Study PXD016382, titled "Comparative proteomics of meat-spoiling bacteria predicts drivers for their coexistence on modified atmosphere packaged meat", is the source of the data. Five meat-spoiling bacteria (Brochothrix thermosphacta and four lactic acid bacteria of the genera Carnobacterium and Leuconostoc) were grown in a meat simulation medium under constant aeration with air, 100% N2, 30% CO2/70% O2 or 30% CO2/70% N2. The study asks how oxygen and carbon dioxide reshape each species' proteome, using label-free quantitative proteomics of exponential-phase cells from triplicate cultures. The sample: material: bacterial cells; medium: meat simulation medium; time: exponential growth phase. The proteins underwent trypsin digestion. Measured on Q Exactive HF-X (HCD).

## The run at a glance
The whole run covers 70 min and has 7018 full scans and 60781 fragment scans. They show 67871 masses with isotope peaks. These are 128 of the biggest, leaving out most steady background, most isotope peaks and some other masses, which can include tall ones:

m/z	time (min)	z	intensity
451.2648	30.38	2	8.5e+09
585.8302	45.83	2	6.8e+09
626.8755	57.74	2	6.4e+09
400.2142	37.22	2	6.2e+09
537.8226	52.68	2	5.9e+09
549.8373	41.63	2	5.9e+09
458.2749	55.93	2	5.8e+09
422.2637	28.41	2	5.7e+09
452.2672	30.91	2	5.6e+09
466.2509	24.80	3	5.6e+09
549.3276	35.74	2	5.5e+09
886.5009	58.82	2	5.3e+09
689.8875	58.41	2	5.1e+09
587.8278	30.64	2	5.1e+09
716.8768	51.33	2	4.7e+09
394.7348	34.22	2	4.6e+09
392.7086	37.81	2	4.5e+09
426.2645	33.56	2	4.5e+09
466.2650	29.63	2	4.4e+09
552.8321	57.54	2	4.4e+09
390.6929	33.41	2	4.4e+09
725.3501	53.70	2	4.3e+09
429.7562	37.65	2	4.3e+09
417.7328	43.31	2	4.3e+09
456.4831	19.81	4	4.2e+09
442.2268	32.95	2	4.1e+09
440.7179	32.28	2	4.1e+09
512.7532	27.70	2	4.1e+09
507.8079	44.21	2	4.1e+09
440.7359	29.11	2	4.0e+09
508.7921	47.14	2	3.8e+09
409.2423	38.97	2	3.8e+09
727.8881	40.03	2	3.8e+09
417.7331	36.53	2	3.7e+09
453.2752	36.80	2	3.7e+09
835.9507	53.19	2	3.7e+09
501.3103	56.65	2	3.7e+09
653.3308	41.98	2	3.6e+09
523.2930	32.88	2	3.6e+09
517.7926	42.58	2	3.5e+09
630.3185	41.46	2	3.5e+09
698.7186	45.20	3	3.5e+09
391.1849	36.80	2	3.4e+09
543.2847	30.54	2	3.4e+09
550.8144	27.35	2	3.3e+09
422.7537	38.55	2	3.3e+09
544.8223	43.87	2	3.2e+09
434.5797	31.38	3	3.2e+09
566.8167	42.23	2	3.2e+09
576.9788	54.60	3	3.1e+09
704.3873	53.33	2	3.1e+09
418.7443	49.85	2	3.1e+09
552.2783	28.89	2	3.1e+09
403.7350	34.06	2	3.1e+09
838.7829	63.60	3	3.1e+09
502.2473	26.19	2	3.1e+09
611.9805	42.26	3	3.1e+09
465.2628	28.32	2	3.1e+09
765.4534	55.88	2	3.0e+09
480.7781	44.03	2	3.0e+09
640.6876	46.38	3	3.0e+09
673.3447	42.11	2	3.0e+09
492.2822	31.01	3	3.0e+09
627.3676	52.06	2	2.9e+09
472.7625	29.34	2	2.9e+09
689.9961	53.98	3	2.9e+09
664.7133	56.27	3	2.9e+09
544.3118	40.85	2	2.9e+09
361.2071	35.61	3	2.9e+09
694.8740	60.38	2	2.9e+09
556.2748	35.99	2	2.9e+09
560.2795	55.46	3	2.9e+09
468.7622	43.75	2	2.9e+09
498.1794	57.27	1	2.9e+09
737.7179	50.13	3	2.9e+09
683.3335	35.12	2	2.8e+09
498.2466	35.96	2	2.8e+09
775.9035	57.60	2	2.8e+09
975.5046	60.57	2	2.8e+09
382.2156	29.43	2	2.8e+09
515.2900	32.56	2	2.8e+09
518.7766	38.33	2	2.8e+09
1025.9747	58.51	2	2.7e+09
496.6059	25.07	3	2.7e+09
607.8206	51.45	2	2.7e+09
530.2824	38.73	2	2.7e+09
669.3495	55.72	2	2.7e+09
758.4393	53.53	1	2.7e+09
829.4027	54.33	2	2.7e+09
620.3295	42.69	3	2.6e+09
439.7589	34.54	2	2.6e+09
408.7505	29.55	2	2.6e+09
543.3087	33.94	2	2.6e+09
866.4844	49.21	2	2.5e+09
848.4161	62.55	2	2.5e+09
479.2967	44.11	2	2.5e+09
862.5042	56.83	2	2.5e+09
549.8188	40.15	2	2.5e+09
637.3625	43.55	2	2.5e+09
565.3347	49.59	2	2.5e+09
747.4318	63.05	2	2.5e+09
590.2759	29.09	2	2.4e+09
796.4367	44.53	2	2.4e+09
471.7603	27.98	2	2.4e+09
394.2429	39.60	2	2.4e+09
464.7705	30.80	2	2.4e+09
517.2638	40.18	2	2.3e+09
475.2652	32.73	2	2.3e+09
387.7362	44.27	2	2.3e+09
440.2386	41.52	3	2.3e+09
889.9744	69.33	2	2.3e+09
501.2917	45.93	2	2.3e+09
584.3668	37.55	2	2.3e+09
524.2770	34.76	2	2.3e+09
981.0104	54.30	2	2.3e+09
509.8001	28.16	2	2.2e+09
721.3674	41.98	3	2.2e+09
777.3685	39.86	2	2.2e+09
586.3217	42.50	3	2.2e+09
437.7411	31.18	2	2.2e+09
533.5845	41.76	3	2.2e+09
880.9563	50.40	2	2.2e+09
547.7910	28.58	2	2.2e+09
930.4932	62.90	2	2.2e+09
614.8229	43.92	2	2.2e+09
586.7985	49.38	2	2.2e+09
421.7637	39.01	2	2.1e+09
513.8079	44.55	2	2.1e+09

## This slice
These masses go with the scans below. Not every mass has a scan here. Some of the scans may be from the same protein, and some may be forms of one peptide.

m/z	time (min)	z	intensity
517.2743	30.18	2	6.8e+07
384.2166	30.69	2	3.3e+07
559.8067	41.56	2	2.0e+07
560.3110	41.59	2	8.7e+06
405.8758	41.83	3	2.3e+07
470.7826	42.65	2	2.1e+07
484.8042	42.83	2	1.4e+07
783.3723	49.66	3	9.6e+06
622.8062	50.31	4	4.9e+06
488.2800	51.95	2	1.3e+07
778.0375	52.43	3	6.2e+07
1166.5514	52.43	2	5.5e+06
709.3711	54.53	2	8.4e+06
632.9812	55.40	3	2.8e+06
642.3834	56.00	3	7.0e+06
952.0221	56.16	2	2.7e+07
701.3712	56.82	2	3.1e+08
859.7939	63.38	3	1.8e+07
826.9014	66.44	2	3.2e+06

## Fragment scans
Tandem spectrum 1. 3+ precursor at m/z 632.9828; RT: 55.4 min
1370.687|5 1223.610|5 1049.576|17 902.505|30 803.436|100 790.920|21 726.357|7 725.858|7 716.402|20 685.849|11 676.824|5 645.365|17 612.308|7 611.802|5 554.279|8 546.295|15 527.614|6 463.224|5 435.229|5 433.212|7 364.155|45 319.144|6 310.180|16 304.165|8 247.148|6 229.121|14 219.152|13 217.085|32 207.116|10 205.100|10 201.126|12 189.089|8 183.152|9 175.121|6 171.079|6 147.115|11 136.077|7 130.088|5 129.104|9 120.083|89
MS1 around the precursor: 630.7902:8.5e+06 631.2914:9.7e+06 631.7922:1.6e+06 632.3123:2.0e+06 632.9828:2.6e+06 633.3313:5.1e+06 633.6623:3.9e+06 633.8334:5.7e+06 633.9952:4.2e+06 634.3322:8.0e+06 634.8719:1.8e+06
Fragment ions: no ion series assigned
Match: not identified

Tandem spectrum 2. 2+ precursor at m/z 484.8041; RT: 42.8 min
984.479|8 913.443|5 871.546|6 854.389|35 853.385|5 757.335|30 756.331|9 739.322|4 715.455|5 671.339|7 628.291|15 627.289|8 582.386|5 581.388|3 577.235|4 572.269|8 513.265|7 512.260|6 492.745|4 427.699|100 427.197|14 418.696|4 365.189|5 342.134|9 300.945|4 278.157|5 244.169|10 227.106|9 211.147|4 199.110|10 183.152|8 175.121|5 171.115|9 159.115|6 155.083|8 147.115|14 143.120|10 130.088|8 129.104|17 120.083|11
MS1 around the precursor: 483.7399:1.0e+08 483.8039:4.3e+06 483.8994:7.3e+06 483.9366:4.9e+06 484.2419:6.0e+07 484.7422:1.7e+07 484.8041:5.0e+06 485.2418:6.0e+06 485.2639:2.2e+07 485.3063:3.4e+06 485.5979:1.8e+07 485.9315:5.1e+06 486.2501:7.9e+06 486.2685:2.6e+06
Fragment ions: 155.083 (b2) | 175.121 (y1) | 715.455 (y6) | 871.546 (y8)
Match: PGVNTVILR
ID confidence: tentative, 55%
Close rivals: none close
Source protein: FAD/NAD(P)-binding protein (KIJ07_00755, A0ABS7V1Y4), if the peptide is right

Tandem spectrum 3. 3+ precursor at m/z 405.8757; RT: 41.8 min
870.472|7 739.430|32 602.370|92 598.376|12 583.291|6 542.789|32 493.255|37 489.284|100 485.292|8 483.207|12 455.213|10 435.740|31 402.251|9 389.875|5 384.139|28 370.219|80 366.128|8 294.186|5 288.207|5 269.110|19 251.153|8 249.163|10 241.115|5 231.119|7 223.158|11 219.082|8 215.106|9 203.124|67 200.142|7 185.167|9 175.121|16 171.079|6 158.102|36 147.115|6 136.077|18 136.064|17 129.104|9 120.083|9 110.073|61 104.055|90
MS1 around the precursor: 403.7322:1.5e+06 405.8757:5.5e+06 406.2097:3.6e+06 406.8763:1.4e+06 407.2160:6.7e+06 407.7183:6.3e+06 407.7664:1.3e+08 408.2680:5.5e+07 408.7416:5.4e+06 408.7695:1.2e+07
Fragment ions: 104.055 (imm(M)) | 110.073 (imm(H)) | 175.121 (y1) | 203.124 (a2) | 215.106 (VD internal) | 223.158 (HI-CO internal) | 231.119 (b2) | 241.115 (MH-CO internal) | 251.153 (HI internal) | 269.110 (MH internal) | 288.207 (y2) | 370.219 (y6++) | 384.139 (DMH internal) | 402.251 (y3) | 435.740 (y7++) | 483.207 (VDMH internal) | 489.284 (y4) | 493.255 (y8++) | 542.789 (y9++) | 602.370 (y5) | 739.430 (y6) | 870.472 (y7)
Match: MVDMHISNLR
ID confidence: confident, 99%
Close rivals: none close
Source protein: Response regulator transcription factor (KII88_03230, A0AB35FY17)

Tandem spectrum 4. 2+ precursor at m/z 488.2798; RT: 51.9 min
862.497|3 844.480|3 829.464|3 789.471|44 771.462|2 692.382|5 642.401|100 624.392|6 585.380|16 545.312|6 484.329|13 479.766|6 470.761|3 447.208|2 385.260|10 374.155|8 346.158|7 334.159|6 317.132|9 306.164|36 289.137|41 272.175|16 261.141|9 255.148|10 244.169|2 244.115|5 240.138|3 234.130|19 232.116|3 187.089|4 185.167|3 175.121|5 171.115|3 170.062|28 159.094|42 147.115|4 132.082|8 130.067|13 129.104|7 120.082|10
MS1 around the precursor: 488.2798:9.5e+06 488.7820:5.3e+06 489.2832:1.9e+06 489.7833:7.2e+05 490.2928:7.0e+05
Fragment ions: 120.082 (imm(F)) | 159.094 (imm(W)) | 175.121 (y1) | 255.148 (y2-NH3) | 272.175 (y2) | 306.164 (a2) | 334.159 (b2) | 385.260 (y3) | 479.766 (parent-NH3++) | 484.329 (y4) | 585.380 (y5) | 624.392 (y6-H2O) | 642.401 (y6) | 771.462 (y7-H2O) | 789.471 (y7)
Match: WFGTVIPR
ID confidence: confident, 99%
Close rivals: none close
Source protein: FAD/NAD(P)-binding protein (KIJ07_00755, A0ABS7V1Y4)

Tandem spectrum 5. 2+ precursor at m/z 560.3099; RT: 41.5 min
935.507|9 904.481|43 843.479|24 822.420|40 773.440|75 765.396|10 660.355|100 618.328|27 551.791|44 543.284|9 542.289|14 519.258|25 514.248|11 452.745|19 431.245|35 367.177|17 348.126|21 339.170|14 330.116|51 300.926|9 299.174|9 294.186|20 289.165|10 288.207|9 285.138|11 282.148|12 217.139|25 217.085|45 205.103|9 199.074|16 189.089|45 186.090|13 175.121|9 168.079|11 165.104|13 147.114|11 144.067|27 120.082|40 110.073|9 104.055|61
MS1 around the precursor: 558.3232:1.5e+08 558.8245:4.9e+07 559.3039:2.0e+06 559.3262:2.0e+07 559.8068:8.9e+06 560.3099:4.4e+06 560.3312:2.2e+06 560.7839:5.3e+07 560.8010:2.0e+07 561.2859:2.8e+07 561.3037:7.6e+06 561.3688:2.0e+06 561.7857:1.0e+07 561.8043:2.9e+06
Fragment ions: 120.082 (imm(F)) | 175.121 (y1) | 843.479 (y8)
Match: FQGNALIEAR picked at isotope +1
ID confidence: doubtful, 30%
Close rivals: AM(+15.99)KNLTGRGR (doubtful, 5%)
Source protein: FAD/NAD(P)-binding protein (KIJ07_00755, A0ABS7V1Y4), if the peptide is right

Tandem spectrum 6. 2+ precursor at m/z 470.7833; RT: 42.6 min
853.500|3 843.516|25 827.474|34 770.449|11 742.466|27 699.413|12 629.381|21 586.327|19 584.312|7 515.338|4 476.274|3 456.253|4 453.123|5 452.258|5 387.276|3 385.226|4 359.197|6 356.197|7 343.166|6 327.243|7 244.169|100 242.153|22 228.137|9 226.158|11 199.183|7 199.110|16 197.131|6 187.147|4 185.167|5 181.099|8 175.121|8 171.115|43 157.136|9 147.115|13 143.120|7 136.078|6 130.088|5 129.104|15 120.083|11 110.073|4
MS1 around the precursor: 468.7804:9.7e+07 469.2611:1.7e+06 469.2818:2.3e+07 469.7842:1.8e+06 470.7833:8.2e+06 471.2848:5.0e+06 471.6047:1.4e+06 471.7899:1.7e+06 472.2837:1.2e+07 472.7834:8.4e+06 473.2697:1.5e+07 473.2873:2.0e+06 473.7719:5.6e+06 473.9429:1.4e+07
Fragment ions: 129.104 (y1-H2O) | 130.088 (y1-NH3) | 143.120 (a2) | 147.115 (y1) | 171.115 (b2) | 226.158 (y2-H2O) | 228.137 (IN internal) | 242.153 (b3) | 244.169 (y2) | 343.166 (NID internal) | 356.197 (GAIN internal) | 359.197 (y3) | 452.258 (b5-NH3) | 456.253 (INID internal) | 586.327 (y5) | 699.413 (y6) | 770.449 (y7) | 827.474 (y8)
Match: LGAINIDPK
ID confidence: confident, 99%
Close rivals: none close
Source protein: FAD/NAD(P)-binding protein (KIJ07_00755, A0ABS7V1Y4)
Probable co-eluting peptide: PTINQLVR, 2+, precursor 470.79. Ions: 175.121 (y1) | 199.110 (b2) | 387.276 (y3) | 515.338 (y4) | 629.381 (y5) | 742.466 (y6) | 843.516 (y7)

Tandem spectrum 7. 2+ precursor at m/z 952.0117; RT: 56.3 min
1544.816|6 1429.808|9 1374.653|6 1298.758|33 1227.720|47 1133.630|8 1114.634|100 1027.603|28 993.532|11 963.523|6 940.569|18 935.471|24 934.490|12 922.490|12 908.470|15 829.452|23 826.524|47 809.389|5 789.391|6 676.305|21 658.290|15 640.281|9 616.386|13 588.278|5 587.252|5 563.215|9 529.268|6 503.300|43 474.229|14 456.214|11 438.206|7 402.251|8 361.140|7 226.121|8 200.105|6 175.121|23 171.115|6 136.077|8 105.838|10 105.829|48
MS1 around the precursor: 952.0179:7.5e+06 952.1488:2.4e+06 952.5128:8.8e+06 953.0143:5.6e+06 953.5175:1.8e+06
Fragment ions: 171.115 (b2) | 175.121 (y1) | 361.140 (GSTD internal) | 402.251 (y3) | 456.214 (b5-H2O) | 474.229 (b5) | 503.300 (y4) | 587.252 (b6-H2O) | 616.386 (y5) | 658.290 (b7-H2O) | 676.305 (b7) | 789.391 (b8) | 826.524 (y7) | 940.569 (y8) | 1027.603 (y9) | 1114.634 (y10) | 1227.720 (y11) | 1298.758 (y12) | 1429.808 (y13) | 1544.816 (y14)
Match: LGSTDMAISSNPLITNLR
ID confidence: confident, 99%
Close rivals: none close
Source protein: FAD/NAD(P)-binding protein (KIJ07_00755, A0ABS7V1Y4)

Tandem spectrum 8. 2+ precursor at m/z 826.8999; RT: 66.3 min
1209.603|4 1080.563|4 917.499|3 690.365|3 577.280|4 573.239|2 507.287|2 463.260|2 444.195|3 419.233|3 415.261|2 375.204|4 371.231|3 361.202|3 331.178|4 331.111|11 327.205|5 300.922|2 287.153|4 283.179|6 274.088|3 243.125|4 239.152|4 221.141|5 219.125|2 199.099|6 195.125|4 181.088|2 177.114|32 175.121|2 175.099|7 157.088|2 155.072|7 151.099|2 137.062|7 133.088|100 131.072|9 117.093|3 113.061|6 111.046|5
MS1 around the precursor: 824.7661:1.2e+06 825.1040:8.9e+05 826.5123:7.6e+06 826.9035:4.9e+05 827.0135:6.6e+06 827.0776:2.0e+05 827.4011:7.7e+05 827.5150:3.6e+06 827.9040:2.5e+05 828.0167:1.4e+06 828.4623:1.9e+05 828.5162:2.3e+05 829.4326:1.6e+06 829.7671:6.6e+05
Fragment ions: 175.121 (y1) | 274.088 (b2) | 331.111 (b3) | 361.202 (y2) | 444.195 (b4) | 573.239 (b5) | 577.280 (y4) | 690.365 (y5) | 917.499 (y7) | 1080.563 (y8) | 1209.603 (y9)
Match: (+27.99)-MNGLEYNIISEWR
ID confidence: fairly confident, 85%
Close rivals: none close
Source protein: Glucose-inhibited division protein B (KII88_02695, A0AB35FYC1)

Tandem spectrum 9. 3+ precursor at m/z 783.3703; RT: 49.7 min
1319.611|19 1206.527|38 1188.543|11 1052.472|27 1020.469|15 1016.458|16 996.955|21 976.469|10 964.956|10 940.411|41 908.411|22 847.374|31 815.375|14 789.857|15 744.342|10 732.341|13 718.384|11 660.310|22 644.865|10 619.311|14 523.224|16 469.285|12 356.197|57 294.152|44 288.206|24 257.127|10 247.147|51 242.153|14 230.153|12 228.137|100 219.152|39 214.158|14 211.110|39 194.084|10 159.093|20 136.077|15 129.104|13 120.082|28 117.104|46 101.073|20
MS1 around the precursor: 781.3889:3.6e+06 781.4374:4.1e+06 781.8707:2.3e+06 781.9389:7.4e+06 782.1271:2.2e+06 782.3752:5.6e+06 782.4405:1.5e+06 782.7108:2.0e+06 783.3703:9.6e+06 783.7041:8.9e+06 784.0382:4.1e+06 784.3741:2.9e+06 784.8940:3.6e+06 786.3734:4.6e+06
Fragment ions: 101.073 (imm(Q)) | 120.082 (imm(F)) | 129.104 (y1-H2O) | 159.093 (imm(W)) | 211.110 (b2-NH3) | 214.158 (QL-CO internal) | 228.137 (b2) | 230.153 (y2-CH4SO) | 242.153 (QL internal) | 257.127 (QQ internal) | 294.152 (y2) | 356.197 (b3) | 469.285 (b4) | 523.224 (y4) | 732.341 (y12++) | 789.857 (y13++) | 815.375 (y14-CH4SO++) | 847.374 (y14++) | 908.411 (y15-CH4SO++) | 940.411 (y15++) | 964.956 (y16-CH4SO++) | 996.955 (y16++) | 1016.458 (y8) | 1052.472 (y17-NH3++) | 1188.543 (y10)
Match: VQQLWDDFQTAHQLDNDM(+15.99)K
ID confidence: confident, 99%
Close rivals: none close
Source protein: Glucose-inhibited division protein B (KII88_02695, A0AB35FYC1)

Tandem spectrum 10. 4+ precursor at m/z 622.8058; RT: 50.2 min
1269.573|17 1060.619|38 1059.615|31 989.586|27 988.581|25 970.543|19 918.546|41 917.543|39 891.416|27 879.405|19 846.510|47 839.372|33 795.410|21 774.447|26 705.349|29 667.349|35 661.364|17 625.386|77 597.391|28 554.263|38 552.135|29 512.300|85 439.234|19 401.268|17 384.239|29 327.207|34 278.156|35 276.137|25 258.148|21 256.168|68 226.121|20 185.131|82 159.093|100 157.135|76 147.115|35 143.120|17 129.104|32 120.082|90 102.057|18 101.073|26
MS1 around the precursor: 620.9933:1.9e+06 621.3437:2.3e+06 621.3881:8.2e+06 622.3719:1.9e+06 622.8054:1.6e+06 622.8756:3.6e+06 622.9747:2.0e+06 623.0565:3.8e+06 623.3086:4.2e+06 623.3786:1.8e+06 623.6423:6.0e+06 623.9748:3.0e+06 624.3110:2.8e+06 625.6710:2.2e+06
Fragment ions: 101.073 (imm(Q)) | 120.082 (imm(F)) | 129.104 (y1-H2O) | 147.115 (y1) | 159.093 (imm(W)) | 278.156 (y2) | 384.239 (b3) | 512.300 (b4) | 597.391 (a5) | 625.386 (b5) | 839.372 (y14++)
Match: RVQQLWDDFQTAHQLDNDMK
ID confidence: fairly confident, 90%
Close rivals: none close
Source protein: Glucose-inhibited division protein B (KII88_02695, A0AB35FYC1)
Probable co-eluting peptide: ALAAAGLEVTSIK, 2+, precursor 622.37. Ions: 185.131 (b2) | 256.168 (b3) | 327.207 (b4) | 917.543 (y9) | 988.581 (y10) | 1059.615 (y11)

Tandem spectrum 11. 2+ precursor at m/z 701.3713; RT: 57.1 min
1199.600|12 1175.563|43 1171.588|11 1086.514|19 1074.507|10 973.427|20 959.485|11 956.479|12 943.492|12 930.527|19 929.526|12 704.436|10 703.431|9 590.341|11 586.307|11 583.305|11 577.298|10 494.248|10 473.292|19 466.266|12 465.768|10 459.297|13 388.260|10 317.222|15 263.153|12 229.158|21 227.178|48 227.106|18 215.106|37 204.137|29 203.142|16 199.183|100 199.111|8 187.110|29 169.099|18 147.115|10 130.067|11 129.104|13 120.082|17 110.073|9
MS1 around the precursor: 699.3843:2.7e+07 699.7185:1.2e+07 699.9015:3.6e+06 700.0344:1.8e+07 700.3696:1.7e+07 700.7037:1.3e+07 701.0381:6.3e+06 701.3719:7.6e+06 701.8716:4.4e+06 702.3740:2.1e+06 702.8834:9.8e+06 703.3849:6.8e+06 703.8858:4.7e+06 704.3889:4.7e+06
Fragment ions: 110.073 (imm(H)) | 120.082 (imm(F)) | 199.183 (a2) | 203.142 (y2) | 227.178 (b2) | 583.305 (y5) | 959.485 (y8) | 1074.507 (y9) | 1175.563 (y10) | 1199.600 (b10)
Match: ILTDFQTHGWLA
ID confidence: confident, 99%
Close rivals: none close
Source protein: Glucose-inhibited division protein B (KII88_02695, A0AB35FYC1)
Probable co-eluting peptide: VDSFLNHQIDPELMAAIGK, 3+, precursor 700.03. Ions: 147.115 (y1) | 204.137 (y2) | 215.106 (b2) | 317.222 (y3) | 388.260 (y4) | 459.297 (y5) | 590.341 (y6) | 929.526 (y9)

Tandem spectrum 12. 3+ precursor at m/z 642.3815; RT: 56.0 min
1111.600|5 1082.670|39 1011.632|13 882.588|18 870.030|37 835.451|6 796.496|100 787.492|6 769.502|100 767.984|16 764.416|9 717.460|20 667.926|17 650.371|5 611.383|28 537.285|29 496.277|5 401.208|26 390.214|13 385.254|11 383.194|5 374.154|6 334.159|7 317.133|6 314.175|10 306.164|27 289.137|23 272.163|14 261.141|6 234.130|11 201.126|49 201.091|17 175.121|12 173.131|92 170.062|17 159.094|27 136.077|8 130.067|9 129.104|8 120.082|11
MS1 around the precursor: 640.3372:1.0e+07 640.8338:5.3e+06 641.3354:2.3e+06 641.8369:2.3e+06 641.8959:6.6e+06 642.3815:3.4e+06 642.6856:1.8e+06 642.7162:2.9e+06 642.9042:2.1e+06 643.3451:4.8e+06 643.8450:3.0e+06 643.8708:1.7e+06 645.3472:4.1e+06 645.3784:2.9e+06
Fragment ions: 120.082 (imm(F)) | 159.094 (imm(W)) | 175.121 (y1) | 306.164 (a2) | 334.159 (b2) | 611.383 (y11++) | 667.926 (y12++) | 717.460 (y13++) | 767.984 (y14++) | 787.492 (y15-H2O++) | 796.496 (y15++) | 870.030 (y16++)
Match: WFGTVIPRPGVNTVILR
ID confidence: confident, 99%
Close rivals: none close
Source protein: FAD/NAD(P)-binding protein (KIJ07_00755, A0ABS7V1Y4)
Probable co-eluting peptide: SLEAADKVYLANIFGSAR, 3+, precursor 642.35. Ions: 201.126 (b2) | 390.214 (y4) | 401.208 (b4) | 537.285 (y5) | 650.371 (y6) | 764.416 (y7) | 835.451 (y8) | 1111.600 (y10)

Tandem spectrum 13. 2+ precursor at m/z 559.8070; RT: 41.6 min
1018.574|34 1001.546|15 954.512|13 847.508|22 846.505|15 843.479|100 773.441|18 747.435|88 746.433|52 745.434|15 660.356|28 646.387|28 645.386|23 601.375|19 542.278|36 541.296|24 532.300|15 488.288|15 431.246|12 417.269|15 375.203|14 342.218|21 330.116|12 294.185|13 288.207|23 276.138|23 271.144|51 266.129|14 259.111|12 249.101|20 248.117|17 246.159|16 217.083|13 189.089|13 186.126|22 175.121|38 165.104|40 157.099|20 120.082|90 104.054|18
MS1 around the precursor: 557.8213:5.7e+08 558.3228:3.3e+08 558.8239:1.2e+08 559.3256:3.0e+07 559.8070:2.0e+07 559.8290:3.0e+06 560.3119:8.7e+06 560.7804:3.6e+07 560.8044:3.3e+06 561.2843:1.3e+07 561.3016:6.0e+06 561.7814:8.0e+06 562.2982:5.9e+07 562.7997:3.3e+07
Fragment ions: 120.082 (imm(F)) | 175.121 (y1) | 246.159 (y2) | 259.111 (b2-NH3) | 276.138 (b2) | 375.203 (y3) | 488.288 (y4) | 601.375 (y5) | 843.479 (y8) | 954.512 (y9-NH3)
Match: FQGNALIEAR
ID confidence: confident, 99%
Close rivals: none close
Source protein: FAD/NAD(P)-binding protein (KIJ07_00755, A0ABS7V1Y4)

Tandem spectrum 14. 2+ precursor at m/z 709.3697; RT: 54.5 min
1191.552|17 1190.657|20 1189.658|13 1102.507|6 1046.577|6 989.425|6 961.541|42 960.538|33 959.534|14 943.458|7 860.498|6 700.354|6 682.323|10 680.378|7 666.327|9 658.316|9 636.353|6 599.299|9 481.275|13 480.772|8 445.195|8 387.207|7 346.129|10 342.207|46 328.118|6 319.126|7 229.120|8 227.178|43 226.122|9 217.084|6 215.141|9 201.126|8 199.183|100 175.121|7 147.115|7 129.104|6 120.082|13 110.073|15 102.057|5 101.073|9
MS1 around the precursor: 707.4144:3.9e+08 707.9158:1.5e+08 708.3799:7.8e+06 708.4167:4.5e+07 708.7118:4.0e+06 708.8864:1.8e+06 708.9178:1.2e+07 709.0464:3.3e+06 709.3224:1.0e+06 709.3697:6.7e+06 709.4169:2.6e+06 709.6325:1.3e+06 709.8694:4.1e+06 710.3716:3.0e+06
Fragment ions: 110.073 (imm(H)) | 120.082 (imm(F)) | 199.183 (a2) | 227.178 (b2) | 599.299 (y5) | 682.323 (y6-H2O) | 700.354 (y6) | 1191.552 (y10)
Match: ILTDFQTHGW(+15.99)LA
ID confidence: doubtful, 25%
Close rivals: none close
Source protein: Glucose-inhibited division protein B (KII88_02695, A0AB35FYC1), if the peptide is right

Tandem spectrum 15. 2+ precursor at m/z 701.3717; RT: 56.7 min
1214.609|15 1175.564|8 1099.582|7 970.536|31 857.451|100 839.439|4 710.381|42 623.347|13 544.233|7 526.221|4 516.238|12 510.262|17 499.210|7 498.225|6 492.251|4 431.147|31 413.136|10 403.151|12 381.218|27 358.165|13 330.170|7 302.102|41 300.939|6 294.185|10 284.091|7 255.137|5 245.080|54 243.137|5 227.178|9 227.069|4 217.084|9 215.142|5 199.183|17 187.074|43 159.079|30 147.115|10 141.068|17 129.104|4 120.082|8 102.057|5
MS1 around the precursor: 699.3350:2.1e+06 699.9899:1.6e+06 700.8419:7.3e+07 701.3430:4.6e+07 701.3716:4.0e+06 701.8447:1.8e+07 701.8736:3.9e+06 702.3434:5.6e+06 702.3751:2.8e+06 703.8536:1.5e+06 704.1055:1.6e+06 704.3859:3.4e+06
Fragment ions: 120.082 (imm(F)) | 199.183 (a2) | 227.178 (b2) | 1175.564 (y10)
Match: ILTDFQTHGWLA
ID confidence: tentative, 60%
Close rivals: none close
Source protein: Glucose-inhibited division protein B (KII88_02695, A0AB35FYC1), if the peptide is right

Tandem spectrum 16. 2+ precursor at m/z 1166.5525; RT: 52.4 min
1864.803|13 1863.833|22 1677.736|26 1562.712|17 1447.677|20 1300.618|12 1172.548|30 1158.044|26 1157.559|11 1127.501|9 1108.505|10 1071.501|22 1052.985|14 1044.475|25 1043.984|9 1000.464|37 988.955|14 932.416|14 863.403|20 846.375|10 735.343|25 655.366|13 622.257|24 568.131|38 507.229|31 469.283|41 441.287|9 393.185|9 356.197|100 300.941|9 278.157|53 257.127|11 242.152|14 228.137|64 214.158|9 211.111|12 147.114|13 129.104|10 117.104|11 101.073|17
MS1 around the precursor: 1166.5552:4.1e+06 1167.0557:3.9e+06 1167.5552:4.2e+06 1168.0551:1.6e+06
Compared with scan 9, the neutral mass is about 16.00 Da lighter. Shared peaks include that scan's b2, b3 and b4. Shifted by that mass, divided by the ion's charge: scan 9's y2 to 278.157, y4 to 507.229, y8 to 1000.464, y10 to 1172.548, y15++ to 932.416.
Fragment ions: 101.073 (imm(Q)) | 129.104 (y1-H2O) | 147.114 (y1) | 211.111 (b2-NH3) | 214.158 (QL-CO internal) | 228.137 (b2) | 242.152 (QL internal) | 257.127 (QQ internal) | 278.157 (y2) | 356.197 (b3) | 393.185 (y3) | 441.287 (a4) | 469.283 (b4) | 507.229 (y4) | 622.257 (y5) | 655.366 (b5) | 735.343 (y6) | 846.375 (y7-NH3) | 863.403 (y7) | 932.416 (y15++) | 988.955 (y16++) | 1000.464 (y8) | 1043.984 (y17-H2O++) | 1044.475 (y17-NH3++) | 1052.985 (y17++) | 1071.501 (y9) | 1108.505 (y18-NH3++) | 1158.044 (parent-NH3++) | 1172.548 (y10) | 1300.618 (y11) | 1447.677 (y12) | 1562.712 (y13) | 1677.736 (y14) | 1863.833 (y15)
Match: VQQLWDDFQTAHQLDNDMK
ID confidence: confident, 99%
Close rivals: none close
Source protein: Glucose-inhibited division protein B (KII88_02695, A0AB35FYC1)

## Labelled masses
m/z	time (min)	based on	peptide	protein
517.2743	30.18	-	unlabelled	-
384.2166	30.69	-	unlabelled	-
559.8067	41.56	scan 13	FQGNALIEAR	FAD/NAD(P)-binding protein (A0ABS7V1Y4)
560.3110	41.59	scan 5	FQGNALIEAR picked at isotope +1 (only a guess)	FAD/NAD(P)-binding protein (A0ABS7V1Y4), if the peptide is right
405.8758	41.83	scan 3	MVDMHISNLR	Response regulator transcription factor (A0AB35FY17)
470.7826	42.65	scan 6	LGAINIDPK	FAD/NAD(P)-binding protein (A0ABS7V1Y4)
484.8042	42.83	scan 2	PGVNTVILR (uncertain)	FAD/NAD(P)-binding protein (A0ABS7V1Y4), if the peptide is right
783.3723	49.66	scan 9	VQQLWDDFQTAHQLDNDM(+15.99)K	Glucose-inhibited division protein B (A0AB35FYC1)
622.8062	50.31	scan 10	RVQQLWDDFQTAHQLDNDMK	Glucose-inhibited division protein B (A0AB35FYC1)
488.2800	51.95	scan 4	WFGTVIPR	FAD/NAD(P)-binding protein (A0ABS7V1Y4)
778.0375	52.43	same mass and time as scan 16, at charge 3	VQQLWDDFQTAHQLDNDMK	Glucose-inhibited division protein B (A0AB35FYC1)
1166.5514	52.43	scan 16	VQQLWDDFQTAHQLDNDMK	Glucose-inhibited division protein B (A0AB35FYC1)
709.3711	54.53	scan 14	ILTDFQTHGW(+15.99)LA (only a guess)	Glucose-inhibited division protein B (A0AB35FYC1), if the peptide is right
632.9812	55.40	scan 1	unlabelled	-
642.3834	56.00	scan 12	WFGTVIPRPGVNTVILR	FAD/NAD(P)-binding protein (A0ABS7V1Y4)
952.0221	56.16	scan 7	LGSTDMAISSNPLITNLR	FAD/NAD(P)-binding protein (A0ABS7V1Y4)
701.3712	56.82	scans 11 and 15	ILTDFQTHGWLA	Glucose-inhibited division protein B (A0AB35FYC1)
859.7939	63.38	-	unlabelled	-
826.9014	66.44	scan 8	(+27.99)-MNGLEYNIISEWR	Glucose-inhibited division protein B (A0AB35FYC1)

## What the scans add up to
- Scans 4, 6, 7, 12 and 13: 5 peptides of FAD/NAD(P)-binding protein (KIJ07_00755, A0ABS7V1Y4). These scans cover residues 507-534, 554-562 and 589-605 of its 618 residues. Scans 2 and 5 may belong here too.
- Scans 8, 9, 10, 11 and 16: 4 peptides of Glucose-inhibited division protein B (KII88_02695, A0AB35FYC1). These scans cover residues 1-13, 32-51 and 58-69 of its 69 residues. Scans 14 and 15 may belong here too.